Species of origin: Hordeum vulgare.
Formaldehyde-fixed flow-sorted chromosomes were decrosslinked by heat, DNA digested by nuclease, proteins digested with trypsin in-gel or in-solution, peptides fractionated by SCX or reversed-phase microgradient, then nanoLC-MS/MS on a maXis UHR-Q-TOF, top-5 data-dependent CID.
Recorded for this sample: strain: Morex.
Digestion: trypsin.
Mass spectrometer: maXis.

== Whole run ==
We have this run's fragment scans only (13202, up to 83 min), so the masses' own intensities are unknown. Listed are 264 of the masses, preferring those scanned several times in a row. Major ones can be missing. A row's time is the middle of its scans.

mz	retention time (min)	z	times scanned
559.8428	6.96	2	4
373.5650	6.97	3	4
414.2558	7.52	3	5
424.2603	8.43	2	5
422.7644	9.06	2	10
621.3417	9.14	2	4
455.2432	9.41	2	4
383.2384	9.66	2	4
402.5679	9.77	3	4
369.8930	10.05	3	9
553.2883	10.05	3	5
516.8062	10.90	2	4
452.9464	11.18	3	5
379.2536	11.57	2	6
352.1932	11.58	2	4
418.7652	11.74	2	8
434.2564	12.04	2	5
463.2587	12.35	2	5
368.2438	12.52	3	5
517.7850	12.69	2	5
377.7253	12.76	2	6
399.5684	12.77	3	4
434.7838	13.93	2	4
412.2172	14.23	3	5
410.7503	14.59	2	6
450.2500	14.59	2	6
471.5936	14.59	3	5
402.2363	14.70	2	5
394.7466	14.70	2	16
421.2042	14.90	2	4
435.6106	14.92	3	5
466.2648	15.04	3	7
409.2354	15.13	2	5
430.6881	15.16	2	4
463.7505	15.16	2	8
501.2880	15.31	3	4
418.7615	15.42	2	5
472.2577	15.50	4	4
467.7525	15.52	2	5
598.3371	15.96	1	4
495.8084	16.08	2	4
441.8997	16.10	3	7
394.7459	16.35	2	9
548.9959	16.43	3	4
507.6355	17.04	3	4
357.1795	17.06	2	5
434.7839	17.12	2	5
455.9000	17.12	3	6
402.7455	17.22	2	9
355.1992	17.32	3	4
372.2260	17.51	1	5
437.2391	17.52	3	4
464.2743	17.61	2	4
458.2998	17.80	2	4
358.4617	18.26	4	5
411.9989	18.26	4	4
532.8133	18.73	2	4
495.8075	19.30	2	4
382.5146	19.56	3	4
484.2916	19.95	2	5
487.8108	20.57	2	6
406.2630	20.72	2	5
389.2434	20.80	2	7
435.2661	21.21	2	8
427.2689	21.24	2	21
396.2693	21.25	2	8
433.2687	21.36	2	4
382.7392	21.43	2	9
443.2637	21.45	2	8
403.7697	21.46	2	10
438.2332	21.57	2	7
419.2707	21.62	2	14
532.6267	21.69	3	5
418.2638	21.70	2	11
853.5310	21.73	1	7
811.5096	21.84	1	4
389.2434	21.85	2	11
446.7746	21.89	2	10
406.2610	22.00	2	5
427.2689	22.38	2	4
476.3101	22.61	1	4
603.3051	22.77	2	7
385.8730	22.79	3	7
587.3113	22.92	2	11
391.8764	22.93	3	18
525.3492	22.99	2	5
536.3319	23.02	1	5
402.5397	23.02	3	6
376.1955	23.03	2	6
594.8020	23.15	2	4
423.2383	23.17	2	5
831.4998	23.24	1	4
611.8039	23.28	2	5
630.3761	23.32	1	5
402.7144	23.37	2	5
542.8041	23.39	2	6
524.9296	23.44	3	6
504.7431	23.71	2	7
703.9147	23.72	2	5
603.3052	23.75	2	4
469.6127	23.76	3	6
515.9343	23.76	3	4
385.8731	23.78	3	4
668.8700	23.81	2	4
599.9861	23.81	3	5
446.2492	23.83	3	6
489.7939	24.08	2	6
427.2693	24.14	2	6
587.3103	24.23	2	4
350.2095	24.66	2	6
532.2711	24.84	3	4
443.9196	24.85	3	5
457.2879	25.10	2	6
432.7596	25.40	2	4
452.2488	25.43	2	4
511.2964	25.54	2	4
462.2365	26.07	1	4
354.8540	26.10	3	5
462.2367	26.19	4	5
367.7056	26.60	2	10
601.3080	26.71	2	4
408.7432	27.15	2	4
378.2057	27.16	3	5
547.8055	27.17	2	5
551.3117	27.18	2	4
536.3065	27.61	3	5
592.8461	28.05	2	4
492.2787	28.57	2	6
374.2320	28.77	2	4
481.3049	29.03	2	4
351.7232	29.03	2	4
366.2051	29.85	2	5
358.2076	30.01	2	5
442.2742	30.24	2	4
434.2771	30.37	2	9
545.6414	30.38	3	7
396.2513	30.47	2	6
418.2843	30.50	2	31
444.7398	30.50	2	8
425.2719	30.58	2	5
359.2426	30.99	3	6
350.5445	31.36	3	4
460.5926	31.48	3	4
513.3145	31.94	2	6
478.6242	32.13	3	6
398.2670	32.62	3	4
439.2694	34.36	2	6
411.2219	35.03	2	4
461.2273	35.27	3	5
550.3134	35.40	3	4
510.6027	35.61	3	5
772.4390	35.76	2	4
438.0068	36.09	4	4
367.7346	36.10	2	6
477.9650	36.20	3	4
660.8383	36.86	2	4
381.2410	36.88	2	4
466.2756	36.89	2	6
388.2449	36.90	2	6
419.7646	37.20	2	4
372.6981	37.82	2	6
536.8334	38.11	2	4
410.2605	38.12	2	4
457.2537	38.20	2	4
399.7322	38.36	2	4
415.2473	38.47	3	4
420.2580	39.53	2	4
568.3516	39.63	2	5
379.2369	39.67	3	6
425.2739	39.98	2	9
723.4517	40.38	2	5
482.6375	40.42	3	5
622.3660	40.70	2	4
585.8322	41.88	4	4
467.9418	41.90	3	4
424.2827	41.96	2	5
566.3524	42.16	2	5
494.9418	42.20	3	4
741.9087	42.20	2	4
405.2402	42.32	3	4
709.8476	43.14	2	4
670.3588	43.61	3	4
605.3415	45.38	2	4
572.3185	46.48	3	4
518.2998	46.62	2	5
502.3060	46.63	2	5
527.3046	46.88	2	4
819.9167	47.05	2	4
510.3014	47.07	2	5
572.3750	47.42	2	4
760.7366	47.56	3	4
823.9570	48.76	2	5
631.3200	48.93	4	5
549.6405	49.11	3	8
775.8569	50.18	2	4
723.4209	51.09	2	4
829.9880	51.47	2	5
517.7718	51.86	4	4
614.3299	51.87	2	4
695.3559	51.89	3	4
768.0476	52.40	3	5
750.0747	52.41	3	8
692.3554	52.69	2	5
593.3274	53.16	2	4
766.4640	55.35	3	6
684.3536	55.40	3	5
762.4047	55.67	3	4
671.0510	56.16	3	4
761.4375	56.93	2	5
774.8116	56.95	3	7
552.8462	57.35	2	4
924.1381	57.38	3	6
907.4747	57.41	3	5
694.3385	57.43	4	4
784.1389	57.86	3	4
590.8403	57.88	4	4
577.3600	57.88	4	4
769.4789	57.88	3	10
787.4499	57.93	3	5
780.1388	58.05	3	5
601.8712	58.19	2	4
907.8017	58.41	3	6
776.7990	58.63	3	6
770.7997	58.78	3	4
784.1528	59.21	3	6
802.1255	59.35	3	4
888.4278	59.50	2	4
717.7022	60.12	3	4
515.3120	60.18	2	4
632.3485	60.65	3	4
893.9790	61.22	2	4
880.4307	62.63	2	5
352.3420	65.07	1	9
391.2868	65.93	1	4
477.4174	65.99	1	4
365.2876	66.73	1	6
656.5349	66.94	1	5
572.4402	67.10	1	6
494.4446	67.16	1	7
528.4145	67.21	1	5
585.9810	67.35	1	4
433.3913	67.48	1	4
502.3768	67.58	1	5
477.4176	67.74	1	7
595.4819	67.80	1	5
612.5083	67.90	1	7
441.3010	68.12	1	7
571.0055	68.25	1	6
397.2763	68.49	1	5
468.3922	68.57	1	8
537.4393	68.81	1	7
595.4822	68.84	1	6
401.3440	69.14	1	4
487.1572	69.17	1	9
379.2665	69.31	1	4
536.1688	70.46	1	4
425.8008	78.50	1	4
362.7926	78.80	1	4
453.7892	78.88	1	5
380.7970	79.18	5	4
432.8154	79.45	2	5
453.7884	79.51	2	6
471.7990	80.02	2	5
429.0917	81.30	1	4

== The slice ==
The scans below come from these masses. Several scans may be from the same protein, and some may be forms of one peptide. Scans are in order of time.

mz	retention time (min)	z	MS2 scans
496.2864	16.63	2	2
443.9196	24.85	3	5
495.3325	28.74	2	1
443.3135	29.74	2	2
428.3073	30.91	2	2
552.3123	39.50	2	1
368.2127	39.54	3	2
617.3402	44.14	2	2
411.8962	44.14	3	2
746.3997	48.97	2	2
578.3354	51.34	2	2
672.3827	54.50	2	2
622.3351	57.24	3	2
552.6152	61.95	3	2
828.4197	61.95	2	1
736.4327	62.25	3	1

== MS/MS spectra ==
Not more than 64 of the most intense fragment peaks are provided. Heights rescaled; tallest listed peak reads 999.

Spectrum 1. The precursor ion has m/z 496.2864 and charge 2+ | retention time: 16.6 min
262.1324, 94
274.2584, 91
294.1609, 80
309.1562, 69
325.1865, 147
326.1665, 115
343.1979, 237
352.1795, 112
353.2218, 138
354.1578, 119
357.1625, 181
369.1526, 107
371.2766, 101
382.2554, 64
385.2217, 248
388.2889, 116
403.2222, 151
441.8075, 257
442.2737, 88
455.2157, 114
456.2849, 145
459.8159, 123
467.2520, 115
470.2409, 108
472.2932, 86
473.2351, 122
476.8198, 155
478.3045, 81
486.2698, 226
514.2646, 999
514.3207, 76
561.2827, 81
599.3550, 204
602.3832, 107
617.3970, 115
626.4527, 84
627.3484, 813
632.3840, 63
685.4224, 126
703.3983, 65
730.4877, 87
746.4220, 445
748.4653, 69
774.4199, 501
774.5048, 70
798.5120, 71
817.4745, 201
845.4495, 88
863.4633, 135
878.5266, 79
Peptide matches:
- RVEELFAK [very high, 99%]
Fragment annotation: 385.2217 [b3]; 478.3045 [y4]; 486.2698 [a4]; 514.2646 [b4]; 599.3550 [a5]; 627.3484 [b5]; 746.4220 [a6]; 774.4199 [b6]; 845.4495 [b7]

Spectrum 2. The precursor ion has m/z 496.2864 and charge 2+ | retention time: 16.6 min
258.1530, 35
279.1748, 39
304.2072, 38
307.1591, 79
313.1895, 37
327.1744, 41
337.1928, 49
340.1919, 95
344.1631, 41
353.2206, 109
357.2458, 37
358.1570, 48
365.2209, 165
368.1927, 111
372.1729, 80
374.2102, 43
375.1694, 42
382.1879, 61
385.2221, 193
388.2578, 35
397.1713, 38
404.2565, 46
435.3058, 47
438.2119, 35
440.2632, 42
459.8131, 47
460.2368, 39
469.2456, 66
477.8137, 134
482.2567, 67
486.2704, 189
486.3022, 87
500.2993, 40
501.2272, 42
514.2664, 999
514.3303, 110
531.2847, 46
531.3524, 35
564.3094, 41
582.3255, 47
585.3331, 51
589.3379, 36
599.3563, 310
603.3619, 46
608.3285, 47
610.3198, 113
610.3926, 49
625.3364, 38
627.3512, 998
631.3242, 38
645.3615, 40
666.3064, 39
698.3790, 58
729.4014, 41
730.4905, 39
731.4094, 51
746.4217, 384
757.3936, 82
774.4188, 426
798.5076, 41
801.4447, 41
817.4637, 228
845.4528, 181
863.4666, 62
The same precursor as scan 1 and at about the same time. The peaks in common include scan 1's b3, b4, b5, b6 and b7.
Peptide matches:
- RVEELFAK [very high, 99%]
Fragment annotation: 365.2209 [y3]; 368.1927 [b3-NH3]; 385.2221 [b3]; 486.2704 [a4]; 514.2664 [b4]; 589.3379 [y5-H2O]; 599.3563 [a5]; 610.3198 [b5-NH3]; 627.3512 [b5]; 746.4217 [a6]; 757.3936 [b6-NH3]; 774.4188 [b6]; 817.4637 [a7]; 845.4528 [b7]

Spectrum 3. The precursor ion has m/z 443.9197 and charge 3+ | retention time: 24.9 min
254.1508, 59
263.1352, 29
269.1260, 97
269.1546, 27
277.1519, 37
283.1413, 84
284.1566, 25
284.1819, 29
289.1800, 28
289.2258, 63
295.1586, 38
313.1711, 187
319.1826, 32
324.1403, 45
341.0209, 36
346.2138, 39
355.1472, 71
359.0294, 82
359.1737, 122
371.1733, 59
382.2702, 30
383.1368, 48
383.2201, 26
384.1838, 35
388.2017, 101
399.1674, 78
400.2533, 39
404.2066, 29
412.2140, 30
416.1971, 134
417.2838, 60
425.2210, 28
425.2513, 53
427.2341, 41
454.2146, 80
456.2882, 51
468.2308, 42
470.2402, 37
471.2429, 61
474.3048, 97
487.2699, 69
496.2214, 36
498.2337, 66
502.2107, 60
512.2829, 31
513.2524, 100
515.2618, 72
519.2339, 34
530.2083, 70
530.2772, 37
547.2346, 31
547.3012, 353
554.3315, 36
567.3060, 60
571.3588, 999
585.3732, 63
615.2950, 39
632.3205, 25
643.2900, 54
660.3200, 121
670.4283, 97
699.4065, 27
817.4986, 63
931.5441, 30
Peptide matches: not identified

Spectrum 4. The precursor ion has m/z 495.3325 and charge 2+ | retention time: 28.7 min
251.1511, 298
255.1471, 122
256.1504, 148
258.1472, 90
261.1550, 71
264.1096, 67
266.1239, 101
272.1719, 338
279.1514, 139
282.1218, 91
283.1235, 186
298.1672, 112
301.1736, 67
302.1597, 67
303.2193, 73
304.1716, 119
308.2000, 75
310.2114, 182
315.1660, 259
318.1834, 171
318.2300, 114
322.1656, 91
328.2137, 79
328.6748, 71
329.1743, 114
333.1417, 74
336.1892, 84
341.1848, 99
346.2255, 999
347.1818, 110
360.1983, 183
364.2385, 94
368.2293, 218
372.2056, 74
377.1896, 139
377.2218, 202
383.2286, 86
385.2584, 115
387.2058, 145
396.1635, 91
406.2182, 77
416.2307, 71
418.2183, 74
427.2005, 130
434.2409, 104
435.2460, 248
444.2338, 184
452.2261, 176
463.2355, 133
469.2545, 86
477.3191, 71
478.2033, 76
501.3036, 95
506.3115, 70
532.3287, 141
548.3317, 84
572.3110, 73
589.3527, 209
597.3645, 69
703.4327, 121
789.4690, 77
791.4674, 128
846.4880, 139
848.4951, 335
Peptide matches: unknown

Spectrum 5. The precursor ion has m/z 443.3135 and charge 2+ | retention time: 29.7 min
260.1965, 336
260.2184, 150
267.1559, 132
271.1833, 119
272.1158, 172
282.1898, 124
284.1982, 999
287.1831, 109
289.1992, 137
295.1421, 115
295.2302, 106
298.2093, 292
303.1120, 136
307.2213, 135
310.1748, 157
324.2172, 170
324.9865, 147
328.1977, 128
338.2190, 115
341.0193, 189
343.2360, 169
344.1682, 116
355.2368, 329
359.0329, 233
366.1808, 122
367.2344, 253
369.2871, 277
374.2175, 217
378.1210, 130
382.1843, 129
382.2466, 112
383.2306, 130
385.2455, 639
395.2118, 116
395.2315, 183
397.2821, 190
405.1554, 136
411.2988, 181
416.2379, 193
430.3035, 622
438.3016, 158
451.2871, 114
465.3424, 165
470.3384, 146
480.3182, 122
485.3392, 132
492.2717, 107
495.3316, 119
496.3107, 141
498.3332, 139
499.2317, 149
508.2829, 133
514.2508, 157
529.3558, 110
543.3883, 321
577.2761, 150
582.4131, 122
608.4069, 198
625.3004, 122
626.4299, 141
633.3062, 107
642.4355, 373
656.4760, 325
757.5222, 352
Peptide matches:
- KTIIGILK [very high, 98%]
Fragment annotation: 260.1965 [y2]; 284.1982 [internal IIG]; 343.2360 [b3]; 385.2455 [internal TIIG]; 397.2821 [internal IIGI]; 430.3035 [y4]; 438.3016 [b4-H2O]; 495.3316 [b5-H2O]; 496.3107 [b5-NH3]; 543.3883 [y5]; 608.4069 [b6-H2O]; 626.4299 [b6]; 656.4760 [y6]; 757.5222 [y7]

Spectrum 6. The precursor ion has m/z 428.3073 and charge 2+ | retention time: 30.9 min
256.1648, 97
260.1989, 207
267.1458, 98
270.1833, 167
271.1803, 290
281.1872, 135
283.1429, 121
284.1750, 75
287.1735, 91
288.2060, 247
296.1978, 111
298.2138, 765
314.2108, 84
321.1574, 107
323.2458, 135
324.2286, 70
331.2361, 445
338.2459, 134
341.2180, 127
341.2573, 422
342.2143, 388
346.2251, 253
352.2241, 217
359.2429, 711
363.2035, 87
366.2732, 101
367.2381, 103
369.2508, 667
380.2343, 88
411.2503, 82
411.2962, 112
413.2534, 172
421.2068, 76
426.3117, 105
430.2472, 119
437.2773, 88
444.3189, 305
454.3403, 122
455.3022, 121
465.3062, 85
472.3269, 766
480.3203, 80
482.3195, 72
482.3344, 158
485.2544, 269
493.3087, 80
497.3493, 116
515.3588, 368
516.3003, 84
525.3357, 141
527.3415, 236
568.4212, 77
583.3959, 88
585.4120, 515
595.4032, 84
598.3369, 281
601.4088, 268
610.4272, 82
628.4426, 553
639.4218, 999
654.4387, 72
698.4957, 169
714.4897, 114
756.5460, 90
Peptide matches:
- VKLALALK [high, 95%]
Fragment annotation: 260.1989 [y2]; 314.2108 [y3-NH3]; 323.2458 [b3-H2O]; 324.2286 [b3-NH3]; 331.2361 [y3]; 341.2573 [b3]; 426.3117 [y4-H2O]; 444.3189 [y4]; 515.3588 [y5]; 628.4426 [y6]; 756.5460 [y7]

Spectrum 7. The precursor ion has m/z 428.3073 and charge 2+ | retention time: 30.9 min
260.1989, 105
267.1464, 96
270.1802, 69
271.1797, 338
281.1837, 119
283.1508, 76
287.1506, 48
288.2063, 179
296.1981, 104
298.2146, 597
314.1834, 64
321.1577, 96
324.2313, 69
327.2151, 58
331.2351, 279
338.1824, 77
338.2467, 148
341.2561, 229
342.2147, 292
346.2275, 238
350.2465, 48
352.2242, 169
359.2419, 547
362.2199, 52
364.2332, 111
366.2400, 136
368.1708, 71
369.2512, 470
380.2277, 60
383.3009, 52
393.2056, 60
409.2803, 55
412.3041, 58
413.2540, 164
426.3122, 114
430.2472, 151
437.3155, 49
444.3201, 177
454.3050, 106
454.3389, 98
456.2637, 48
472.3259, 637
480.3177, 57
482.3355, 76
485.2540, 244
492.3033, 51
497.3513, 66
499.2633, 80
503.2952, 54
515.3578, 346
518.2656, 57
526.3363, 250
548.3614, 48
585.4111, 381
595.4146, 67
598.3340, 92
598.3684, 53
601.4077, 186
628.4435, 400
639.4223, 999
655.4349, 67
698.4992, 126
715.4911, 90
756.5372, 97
Same precursor as scan 6 and at about the same time. Shared peaks include scan 6's b3, y2, y3, y4, y5, y6 and y7.
Peptide matches:
- VKLALALK [high, 95%]
Fragment annotation: 260.1989 [y2]; 324.2313 [b3-NH3]; 331.2351 [y3]; 341.2561 [b3]; 426.3122 [y4-H2O]; 444.3201 [y4]; 515.3578 [y5]; 628.4435 [y6]; 756.5372 [y7]

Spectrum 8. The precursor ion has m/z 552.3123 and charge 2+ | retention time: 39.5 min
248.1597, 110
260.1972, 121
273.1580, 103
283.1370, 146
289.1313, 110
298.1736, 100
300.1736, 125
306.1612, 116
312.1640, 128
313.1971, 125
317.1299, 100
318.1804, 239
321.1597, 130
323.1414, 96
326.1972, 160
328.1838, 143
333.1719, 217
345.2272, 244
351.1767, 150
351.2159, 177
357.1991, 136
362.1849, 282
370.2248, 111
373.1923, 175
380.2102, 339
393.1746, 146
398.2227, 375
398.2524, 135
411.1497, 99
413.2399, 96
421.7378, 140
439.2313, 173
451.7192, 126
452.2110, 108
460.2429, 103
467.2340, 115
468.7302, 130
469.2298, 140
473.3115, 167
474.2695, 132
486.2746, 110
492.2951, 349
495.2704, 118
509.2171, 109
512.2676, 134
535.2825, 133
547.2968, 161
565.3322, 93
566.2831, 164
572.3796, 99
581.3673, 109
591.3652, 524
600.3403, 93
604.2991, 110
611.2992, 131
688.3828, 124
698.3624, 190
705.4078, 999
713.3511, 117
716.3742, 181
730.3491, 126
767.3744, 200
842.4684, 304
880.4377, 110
Peptide matches:
- FLHNVLFGR isolated at M+1 [high, 90%]
Fragment annotation: 318.1804 [internal LFG]; 351.1767 [internal HNV]; 362.1849 [y3-NH3]; 370.2248 [a3]; 380.2102 [b3-H2O]; 398.2227 [b3]; 421.7378 [y7^2+]; 492.2951 [y4]; 512.2676 [b4]; 591.3652 [y5]; 688.3828 [y6-NH3]; 705.4078 [y6]; 842.4684 [y7]

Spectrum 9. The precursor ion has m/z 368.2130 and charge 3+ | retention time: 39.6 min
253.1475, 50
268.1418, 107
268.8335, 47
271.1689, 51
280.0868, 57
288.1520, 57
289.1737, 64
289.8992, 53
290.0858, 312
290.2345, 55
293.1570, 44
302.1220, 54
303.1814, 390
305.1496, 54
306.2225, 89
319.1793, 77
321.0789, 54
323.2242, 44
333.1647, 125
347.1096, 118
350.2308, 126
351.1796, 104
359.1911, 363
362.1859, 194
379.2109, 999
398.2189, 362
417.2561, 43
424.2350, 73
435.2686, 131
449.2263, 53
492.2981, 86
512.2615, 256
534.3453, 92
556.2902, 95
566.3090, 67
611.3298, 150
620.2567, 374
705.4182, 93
Peptide matches:
- FLHNVLFGR [high, 95%]
Fragment annotation: 351.1796 [internal HNV]; 362.1859 [y3-NH3]; 379.2109 [y3]; 398.2189 [b3]; 492.2981 [y4]; 512.2615 [b4]; 611.3298 [b5]; 705.4182 [y6]

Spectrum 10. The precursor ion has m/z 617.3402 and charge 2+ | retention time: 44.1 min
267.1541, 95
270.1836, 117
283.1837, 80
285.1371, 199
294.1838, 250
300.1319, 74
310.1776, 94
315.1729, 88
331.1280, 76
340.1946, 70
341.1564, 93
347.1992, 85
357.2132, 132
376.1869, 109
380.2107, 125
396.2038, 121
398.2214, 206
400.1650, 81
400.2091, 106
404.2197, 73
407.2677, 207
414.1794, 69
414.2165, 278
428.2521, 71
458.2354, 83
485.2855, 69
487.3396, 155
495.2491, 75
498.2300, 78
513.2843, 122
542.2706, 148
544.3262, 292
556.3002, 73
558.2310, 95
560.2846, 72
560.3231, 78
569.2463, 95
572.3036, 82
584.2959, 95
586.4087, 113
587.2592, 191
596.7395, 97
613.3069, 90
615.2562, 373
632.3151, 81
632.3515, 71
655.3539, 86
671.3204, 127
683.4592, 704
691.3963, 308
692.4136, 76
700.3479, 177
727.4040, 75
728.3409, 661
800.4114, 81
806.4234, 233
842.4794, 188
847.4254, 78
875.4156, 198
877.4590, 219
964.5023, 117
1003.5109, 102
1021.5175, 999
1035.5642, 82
Peptide matches:
- LVGSADFHLFK [very high, 99%]
Fragment annotation: 270.1836 [b3]; 294.1838 [y2]; 331.1280 [internal GSAD]; 357.2132 [b4]; 398.2214 [internal FHL]; 400.1650 [internal DFH]; 407.2677 [y3]; 428.2521 [b5]; 544.3262 [y4]; 691.3963 [y5]; 806.4234 [y6]; 877.4590 [y7]; 964.5023 [y8]; 1003.5109 [y9-H2O]; 1021.5175 [y9]

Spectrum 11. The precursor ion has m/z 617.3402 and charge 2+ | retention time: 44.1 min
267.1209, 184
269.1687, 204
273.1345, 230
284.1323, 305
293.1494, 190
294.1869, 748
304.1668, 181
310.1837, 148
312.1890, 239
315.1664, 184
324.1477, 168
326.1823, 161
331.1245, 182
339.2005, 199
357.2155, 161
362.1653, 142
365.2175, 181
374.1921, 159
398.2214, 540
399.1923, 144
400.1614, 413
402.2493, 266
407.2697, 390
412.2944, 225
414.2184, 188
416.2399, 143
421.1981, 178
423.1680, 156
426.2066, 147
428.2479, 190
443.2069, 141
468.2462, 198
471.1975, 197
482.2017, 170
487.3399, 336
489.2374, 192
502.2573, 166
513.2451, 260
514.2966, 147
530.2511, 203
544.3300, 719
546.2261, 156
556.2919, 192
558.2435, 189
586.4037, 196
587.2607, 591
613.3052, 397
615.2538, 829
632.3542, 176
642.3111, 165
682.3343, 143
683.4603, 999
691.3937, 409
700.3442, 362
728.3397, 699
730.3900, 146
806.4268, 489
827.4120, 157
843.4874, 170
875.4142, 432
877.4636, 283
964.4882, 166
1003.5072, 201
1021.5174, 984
Same precursor as scan 10 and at about the same time. Recurring here: scan 10's y2, y3, y4, y5, y6, y7, y8 and y9.
Peptide matches:
- LVGSADFHLFK [very high, 99%]
Fragment annotation: 294.1869 [y2]; 315.1664 [internal VGSA]; 331.1245 [internal GSAD]; 339.2005 [b4-H2O]; 357.2155 [b4]; 398.2214 [internal FHL]; 400.1614 [internal DFH]; 407.2697 [y3]; 428.2479 [b5]; 502.2573 [y9-H2O^2+]; 544.3300 [y4]; 691.3937 [y5]; 806.4268 [y6]; 827.4120 [b8]; 877.4636 [y7]; 964.4882 [y8]; 1003.5072 [y9-H2O]; 1021.5174 [y9]

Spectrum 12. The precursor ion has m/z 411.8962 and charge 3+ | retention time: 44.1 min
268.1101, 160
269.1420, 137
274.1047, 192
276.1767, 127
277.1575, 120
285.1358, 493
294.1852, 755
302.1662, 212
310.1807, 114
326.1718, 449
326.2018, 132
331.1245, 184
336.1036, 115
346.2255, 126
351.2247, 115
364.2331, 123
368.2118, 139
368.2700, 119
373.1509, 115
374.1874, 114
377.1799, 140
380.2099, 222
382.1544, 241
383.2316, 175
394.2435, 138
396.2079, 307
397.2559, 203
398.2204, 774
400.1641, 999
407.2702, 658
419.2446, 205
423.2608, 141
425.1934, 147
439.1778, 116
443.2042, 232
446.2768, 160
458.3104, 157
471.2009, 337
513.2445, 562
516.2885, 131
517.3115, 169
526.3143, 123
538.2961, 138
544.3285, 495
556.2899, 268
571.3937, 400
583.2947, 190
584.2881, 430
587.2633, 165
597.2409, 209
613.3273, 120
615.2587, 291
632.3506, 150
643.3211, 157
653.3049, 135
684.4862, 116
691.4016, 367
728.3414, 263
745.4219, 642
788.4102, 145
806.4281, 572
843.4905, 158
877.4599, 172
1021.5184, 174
Same neutral mass as scan 10, in a different charge state and at about the same time. Recurring here: scan 10's y2, y3, y4, y5, y6, y7 and y9.
Peptide matches:
- LVGSADFHLFK [very high, 99%]
Fragment annotation: 274.1047 [internal SAD]; 277.1575 [y2-NH3]; 294.1852 [y2]; 398.2204 [internal FHL]; 400.1641 [internal DFH]; 407.2702 [y3]; 471.2009 [internal ADFH]; 544.3285 [y4]; 691.4016 [y5]; 788.4102 [y6-H2O]; 806.4281 [y6]; 877.4599 [y7]; 1021.5184 [y9]

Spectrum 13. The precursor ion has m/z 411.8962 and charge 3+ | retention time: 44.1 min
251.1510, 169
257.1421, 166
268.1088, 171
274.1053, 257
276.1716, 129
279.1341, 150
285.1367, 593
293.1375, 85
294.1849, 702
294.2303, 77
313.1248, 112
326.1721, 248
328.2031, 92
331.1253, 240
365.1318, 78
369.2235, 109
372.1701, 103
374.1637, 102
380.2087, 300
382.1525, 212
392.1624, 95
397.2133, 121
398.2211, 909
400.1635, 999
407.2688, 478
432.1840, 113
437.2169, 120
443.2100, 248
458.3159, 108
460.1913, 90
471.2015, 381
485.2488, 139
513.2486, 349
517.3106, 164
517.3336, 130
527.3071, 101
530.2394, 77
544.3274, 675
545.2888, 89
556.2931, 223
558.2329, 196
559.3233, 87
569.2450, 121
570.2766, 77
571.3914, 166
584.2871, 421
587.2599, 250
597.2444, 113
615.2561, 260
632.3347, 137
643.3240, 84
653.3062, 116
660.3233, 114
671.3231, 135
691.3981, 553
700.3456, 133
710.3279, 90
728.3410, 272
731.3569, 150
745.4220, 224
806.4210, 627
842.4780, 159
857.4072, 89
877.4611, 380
Same precursor as scan 12 and at about the same time. Recurring here: that scan's y2, y3, y4, y5, y6 and y7.
Peptide matches:
- LVGSADFHLFK [very high, 99%]
Fragment annotation: 274.1053 [internal SAD]; 276.1716 [y2-H2O]; 294.1849 [y2]; 331.1253 [internal GSAD]; 398.2211 [internal FHL]; 400.1635 [internal DFH]; 407.2688 [y3]; 471.2015 [internal ADFH]; 513.2486 [internal DFHL]; 527.3071 [y4-NH3]; 544.3274 [y4]; 545.2888 [internal FHLF]; 691.3981 [y5]; 806.4210 [y6]; 877.4611 [y7]

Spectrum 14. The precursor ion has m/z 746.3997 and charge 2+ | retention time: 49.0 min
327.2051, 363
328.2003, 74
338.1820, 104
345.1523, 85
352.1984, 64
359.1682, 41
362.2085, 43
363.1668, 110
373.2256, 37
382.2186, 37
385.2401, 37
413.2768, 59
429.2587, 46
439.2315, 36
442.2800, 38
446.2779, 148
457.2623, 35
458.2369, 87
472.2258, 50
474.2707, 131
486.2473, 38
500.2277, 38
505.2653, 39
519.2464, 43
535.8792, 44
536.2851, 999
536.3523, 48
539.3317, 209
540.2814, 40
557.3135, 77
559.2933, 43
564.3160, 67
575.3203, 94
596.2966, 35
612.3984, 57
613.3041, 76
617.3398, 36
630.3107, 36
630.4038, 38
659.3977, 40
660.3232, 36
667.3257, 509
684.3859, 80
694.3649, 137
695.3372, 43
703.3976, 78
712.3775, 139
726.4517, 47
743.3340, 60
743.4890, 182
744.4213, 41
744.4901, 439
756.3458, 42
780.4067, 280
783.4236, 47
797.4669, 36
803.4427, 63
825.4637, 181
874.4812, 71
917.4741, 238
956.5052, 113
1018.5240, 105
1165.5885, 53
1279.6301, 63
Peptide matches: unidentified

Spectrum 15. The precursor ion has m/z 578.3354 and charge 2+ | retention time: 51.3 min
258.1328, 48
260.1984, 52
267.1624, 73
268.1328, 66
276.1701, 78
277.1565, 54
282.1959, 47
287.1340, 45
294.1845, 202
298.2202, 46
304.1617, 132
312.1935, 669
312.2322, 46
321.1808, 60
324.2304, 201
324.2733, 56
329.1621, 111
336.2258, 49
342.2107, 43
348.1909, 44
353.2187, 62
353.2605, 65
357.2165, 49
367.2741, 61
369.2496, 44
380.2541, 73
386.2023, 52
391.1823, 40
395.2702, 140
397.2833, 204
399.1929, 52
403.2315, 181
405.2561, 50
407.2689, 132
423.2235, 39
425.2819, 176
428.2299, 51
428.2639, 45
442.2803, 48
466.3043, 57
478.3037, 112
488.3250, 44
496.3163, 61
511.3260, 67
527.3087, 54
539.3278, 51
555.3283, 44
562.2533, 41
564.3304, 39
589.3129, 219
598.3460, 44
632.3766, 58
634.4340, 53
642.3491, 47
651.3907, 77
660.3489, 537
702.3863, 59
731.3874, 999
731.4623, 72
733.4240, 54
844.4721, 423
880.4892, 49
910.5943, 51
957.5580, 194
Peptide matches:
- TPLLAAWVER [very high, 99%]
Fragment annotation: 287.1340 [y2-NH3]; 294.1845 [b3-H2O]; 304.1617 [y2]; 312.1935 [b3]; 324.2304 [internal PLL]; 329.1621 [internal AAW]; 369.2496 [internal LLAA]; 386.2023 [y3-NH3]; 395.2702 [internal PLLA]; 397.2833 [a4]; 403.2315 [y3]; 407.2689 [b4-H2O]; 425.2819 [b4]; 428.2299 [internal AAWV]; 466.3043 [internal PLLAA]; 478.3037 [b5-H2O]; 496.3163 [b5]; 589.3129 [y4]; 660.3489 [y5]; 731.3874 [y6]; 844.4721 [y7]; 957.5580 [y8]

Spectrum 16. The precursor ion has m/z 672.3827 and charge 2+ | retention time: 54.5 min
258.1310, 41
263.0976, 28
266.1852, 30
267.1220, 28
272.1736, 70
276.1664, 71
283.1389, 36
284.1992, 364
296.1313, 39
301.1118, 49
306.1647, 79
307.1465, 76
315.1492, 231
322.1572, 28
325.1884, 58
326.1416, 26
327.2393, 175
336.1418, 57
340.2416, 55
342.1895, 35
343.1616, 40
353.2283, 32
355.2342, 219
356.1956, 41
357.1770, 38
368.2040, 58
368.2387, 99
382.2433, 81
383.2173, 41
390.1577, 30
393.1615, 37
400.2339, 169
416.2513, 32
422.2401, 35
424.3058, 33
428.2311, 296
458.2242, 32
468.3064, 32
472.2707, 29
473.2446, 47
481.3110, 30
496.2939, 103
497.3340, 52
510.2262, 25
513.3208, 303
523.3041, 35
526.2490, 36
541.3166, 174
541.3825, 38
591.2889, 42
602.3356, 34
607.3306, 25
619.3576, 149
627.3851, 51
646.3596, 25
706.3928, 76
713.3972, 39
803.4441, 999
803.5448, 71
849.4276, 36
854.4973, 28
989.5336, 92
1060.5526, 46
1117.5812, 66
Peptide matches:
- LLGAWPSPFVTR [very high, 99%]
Fragment annotation: 266.1852 [b3-H2O]; 276.1664 [y2]; 284.1992 [b3]; 327.2393 [a4]; 355.2342 [b4]; 428.2311 [internal LGAW]; 513.3208 [a5]; 523.3041 [b5-H2O]; 541.3166 [b5]; 602.3356 [y5-NH3]; 607.3306 [y11-NH3^2+]; 619.3576 [y5]; 706.3928 [y6]; 803.4441 [y7]; 989.5336 [y8]; 1060.5526 [y9]; 1117.5812 [y10]

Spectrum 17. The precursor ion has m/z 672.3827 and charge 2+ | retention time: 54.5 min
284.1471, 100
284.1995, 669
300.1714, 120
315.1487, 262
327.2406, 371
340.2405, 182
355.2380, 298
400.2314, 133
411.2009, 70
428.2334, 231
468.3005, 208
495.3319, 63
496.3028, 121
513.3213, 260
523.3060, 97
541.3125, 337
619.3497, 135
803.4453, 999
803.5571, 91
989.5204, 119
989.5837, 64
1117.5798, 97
The same precursor as scan 16 and at about the same time. The peaks in common include scan 16's b3, b4, b5, y5, y7, y8 and y10.
Peptide matches:
- LLGAWPSPFVTR [high, 90%]
Fragment annotation: 284.1995 [b3]; 327.2406 [a4]; 355.2380 [b4]; 513.3213 [a5]; 523.3060 [b5-H2O]; 541.3125 [b5]; 619.3497 [y5]; 803.4453 [y7]; 989.5204 [y8]; 1117.5798 [y10]

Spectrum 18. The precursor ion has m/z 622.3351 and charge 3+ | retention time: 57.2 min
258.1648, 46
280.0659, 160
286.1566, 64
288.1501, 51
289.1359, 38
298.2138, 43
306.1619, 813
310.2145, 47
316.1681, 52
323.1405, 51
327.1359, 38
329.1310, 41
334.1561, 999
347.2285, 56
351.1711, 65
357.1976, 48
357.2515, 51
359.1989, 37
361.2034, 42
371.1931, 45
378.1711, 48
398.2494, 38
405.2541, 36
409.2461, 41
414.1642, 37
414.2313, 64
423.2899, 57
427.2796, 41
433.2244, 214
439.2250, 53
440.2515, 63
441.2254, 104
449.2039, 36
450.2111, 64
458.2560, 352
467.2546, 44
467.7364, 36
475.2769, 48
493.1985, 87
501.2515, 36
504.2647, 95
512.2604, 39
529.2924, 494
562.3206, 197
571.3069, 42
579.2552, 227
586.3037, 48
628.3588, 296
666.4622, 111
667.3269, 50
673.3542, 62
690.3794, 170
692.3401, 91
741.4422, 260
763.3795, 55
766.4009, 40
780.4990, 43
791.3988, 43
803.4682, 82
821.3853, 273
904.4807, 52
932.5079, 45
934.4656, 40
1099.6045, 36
Peptide matches:
- FWVAYVDDKLVAPWR [very high, 99%]
Fragment annotation: 286.1566 [internal WV]; 306.1619 [a2]; 334.1561 [b2]; 357.1976 [internal WVA]; 361.2034 [y2]; 378.1711 [internal YVD]; 433.2244 [b3]; 441.2254 [y3-NH3]; 449.2039 [internal AYVD]; 458.2560 [y3]; 493.1985 [internal YVDD]; 504.2647 [b4]; 512.2604 [y4-NH3]; 529.2924 [y4]; 628.3588 [y5]; 667.3269 [b5]; 741.4422 [y6]; 766.4009 [b6]; 1099.6045 [y9]

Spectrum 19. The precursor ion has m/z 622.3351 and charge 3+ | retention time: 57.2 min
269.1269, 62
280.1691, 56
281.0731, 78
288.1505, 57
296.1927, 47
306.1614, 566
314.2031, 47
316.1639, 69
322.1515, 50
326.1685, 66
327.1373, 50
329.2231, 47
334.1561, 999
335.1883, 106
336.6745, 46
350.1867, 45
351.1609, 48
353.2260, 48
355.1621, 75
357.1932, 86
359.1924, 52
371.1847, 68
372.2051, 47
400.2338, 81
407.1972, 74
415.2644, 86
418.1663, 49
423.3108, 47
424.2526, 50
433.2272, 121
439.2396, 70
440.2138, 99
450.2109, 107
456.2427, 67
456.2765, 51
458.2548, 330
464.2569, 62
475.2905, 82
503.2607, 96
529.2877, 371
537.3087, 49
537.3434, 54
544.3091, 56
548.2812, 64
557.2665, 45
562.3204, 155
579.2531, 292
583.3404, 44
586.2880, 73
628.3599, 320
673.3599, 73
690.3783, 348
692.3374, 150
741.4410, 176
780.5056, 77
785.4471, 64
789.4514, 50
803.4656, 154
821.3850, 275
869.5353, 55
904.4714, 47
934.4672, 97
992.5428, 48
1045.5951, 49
Same precursor as scan 18 and at about the same time. Shared peaks include scan 18's b2, b3, y3, y4, y5 and y6.
Peptide matches:
- FWVAYVDDKLVAPWR [very high, 99%]
Fragment annotation: 306.1614 [a2]; 334.1561 [b2]; 357.1932 [internal WVA]; 433.2272 [b3]; 458.2548 [y3]; 529.2877 [y4]; 628.3599 [y5]; 741.4410 [y6]; 869.5353 [y7]

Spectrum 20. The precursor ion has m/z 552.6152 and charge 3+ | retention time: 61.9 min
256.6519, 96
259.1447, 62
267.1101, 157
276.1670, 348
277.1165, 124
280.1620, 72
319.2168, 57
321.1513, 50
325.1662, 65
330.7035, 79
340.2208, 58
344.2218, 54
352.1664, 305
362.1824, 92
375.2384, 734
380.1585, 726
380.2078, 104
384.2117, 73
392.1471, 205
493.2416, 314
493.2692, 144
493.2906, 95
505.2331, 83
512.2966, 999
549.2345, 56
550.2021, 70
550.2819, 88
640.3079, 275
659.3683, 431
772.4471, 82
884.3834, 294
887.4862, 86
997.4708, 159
Peptide matches:
- [+42.0106]-AEHLFEDIFHVTR [very high, 99%]
Fragment annotation: 256.6519 [y4^2+]; 259.1447 [y2-NH3]; 267.1101 [internal EH]; 276.1670 [y2]; 352.1664 [a3]; 375.2384 [y3]; 380.1585 [b3]; 392.1471 [internal FED]; 493.2416 [b4]; 505.2331 [internal LFED]; 512.2966 [y4]; 640.3079 [b5]; 659.3683 [y5]; 772.4471 [y6]; 884.3834 [b7]; 887.4862 [y7]; 997.4708 [b8]

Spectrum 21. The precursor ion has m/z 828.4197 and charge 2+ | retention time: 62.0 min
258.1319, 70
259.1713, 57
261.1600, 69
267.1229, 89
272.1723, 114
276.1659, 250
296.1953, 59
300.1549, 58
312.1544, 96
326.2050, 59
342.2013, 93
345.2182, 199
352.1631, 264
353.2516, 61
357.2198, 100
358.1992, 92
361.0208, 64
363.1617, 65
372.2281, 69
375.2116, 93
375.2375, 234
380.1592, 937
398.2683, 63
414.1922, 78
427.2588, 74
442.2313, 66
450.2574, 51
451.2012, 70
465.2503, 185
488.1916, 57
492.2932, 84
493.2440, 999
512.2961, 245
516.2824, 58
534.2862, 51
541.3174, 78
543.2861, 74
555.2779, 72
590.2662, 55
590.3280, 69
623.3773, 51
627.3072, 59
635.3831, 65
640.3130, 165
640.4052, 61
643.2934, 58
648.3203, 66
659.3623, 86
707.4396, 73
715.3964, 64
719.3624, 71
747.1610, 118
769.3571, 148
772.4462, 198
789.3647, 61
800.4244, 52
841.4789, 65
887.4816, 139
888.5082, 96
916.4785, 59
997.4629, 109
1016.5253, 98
Same neutral mass as scan 20, in a different charge state and at about the same time. The peaks in common include scan 20's b5, b8, y2, y3, y4, y5, y6 and y7.
Peptide matches:
- [+42.0106]-AEHLFEDIFHVTR [very high, 99%]
Fragment annotation: 261.1600 [internal LF]; 276.1659 [y2]; 352.1631 [a3]; 375.2375 [y3]; 380.1592 [b3]; 465.2503 [a4]; 493.2440 [b4]; 512.2961 [y4]; 640.3130 [b5]; 659.3623 [y5]; 769.3571 [b6]; 772.4462 [y6]; 887.4816 [y7]; 997.4629 [b8]; 1016.5253 [y8]

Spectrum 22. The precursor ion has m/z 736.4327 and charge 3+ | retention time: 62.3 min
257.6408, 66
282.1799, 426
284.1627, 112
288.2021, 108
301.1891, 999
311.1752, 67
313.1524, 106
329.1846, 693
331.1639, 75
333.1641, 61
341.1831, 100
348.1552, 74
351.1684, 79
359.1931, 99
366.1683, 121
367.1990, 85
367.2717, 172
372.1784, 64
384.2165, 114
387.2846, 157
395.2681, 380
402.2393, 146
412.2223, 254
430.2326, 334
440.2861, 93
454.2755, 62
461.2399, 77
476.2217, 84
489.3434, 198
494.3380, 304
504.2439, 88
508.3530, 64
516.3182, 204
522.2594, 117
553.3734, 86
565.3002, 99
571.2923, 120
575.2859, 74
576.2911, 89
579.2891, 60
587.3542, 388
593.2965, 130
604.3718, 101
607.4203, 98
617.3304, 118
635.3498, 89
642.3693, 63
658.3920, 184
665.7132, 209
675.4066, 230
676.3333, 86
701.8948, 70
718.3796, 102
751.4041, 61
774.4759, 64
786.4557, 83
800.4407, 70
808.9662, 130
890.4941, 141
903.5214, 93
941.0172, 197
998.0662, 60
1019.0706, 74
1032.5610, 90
Peptide matches:
- LVPALIVSEKELEQAAEVIR [high, 90%]
Fragment annotation: 288.2021 [y2]; 494.3380 [b5]; 516.3182 [y4]; 587.3542 [y5]; 607.4203 [b6]; 658.3920 [y6]; 665.7132 [y18^3+]; 751.4041 [y13^2+]; 786.4557 [y7]; 941.0172 [y17-NH3^2+]; 998.0662 [y18^2+]

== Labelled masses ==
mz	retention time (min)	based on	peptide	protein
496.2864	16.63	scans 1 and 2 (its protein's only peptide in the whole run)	RVEELFAK	transaldolase (F2D5M2) (rests on one peptide)
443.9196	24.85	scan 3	not assigned	-
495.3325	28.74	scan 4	not assigned	-
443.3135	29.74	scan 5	KTIIGILK	DEK-C domain-containing protein (A0A8I6XZV4)
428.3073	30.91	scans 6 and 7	VKLALALK	glutathione transferase (F2DRX2)
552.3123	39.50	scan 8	FLHNVLFGR isolated at M+1	DEK-C domain-containing protein (A0A8I6XZV4)
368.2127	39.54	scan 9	FLHNVLFGR	DEK-C domain-containing protein (A0A8I6XZV4)
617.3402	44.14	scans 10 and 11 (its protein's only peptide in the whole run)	LVGSADFHLFK	eIF-(iso)4F 25 kDa subunit (F2D7Z6) (rests on one peptide)
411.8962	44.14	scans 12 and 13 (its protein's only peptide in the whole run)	LVGSADFHLFK	eIF-(iso)4F 25 kDa subunit (F2D7Z6) (rests on one peptide)
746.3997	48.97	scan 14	not assigned	-
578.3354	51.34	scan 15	TPLLAAWVER	glutathione transferase (F2DRX2)
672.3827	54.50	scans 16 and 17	LLGAWPSPFVTR	glutathione transferase (F2DRX2)
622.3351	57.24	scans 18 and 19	FWVAYVDDKLVAPWR	glutathione transferase (F2DRX2)
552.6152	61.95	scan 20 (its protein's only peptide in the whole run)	[+42.0106]-AEHLFEDIFHVTR	DNA-directed RNA polymerases I, II, and III subunit RPABC3 (A0A8I6XA18) (rests on one peptide)
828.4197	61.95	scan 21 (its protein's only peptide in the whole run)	[+42.0106]-AEHLFEDIFHVTR	DNA-directed RNA polymerases I, II, and III subunit RPABC3 (A0A8I6XA18) (rests on one peptide)
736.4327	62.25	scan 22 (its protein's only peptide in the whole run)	LVPALIVSEKELEQAAEVIR	acetylornithine transaminase (F2CWM2) (rests on one peptide)

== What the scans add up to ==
- Scans 5, 8 and 9: 2 peptides of DEK-C domain-containing protein (LOC123448460, A0A8I6XZV4). These scans cover residues 575-583 and 849-856 of its 925 residues.
- Scans 6, 7, 15, 16, 17, 18 and 19: 4 peptides of glutathione transferase (LOC123402525, F2DRX2). These scans cover residues 9-28, 100-114 and 189-198 of its 230 residues.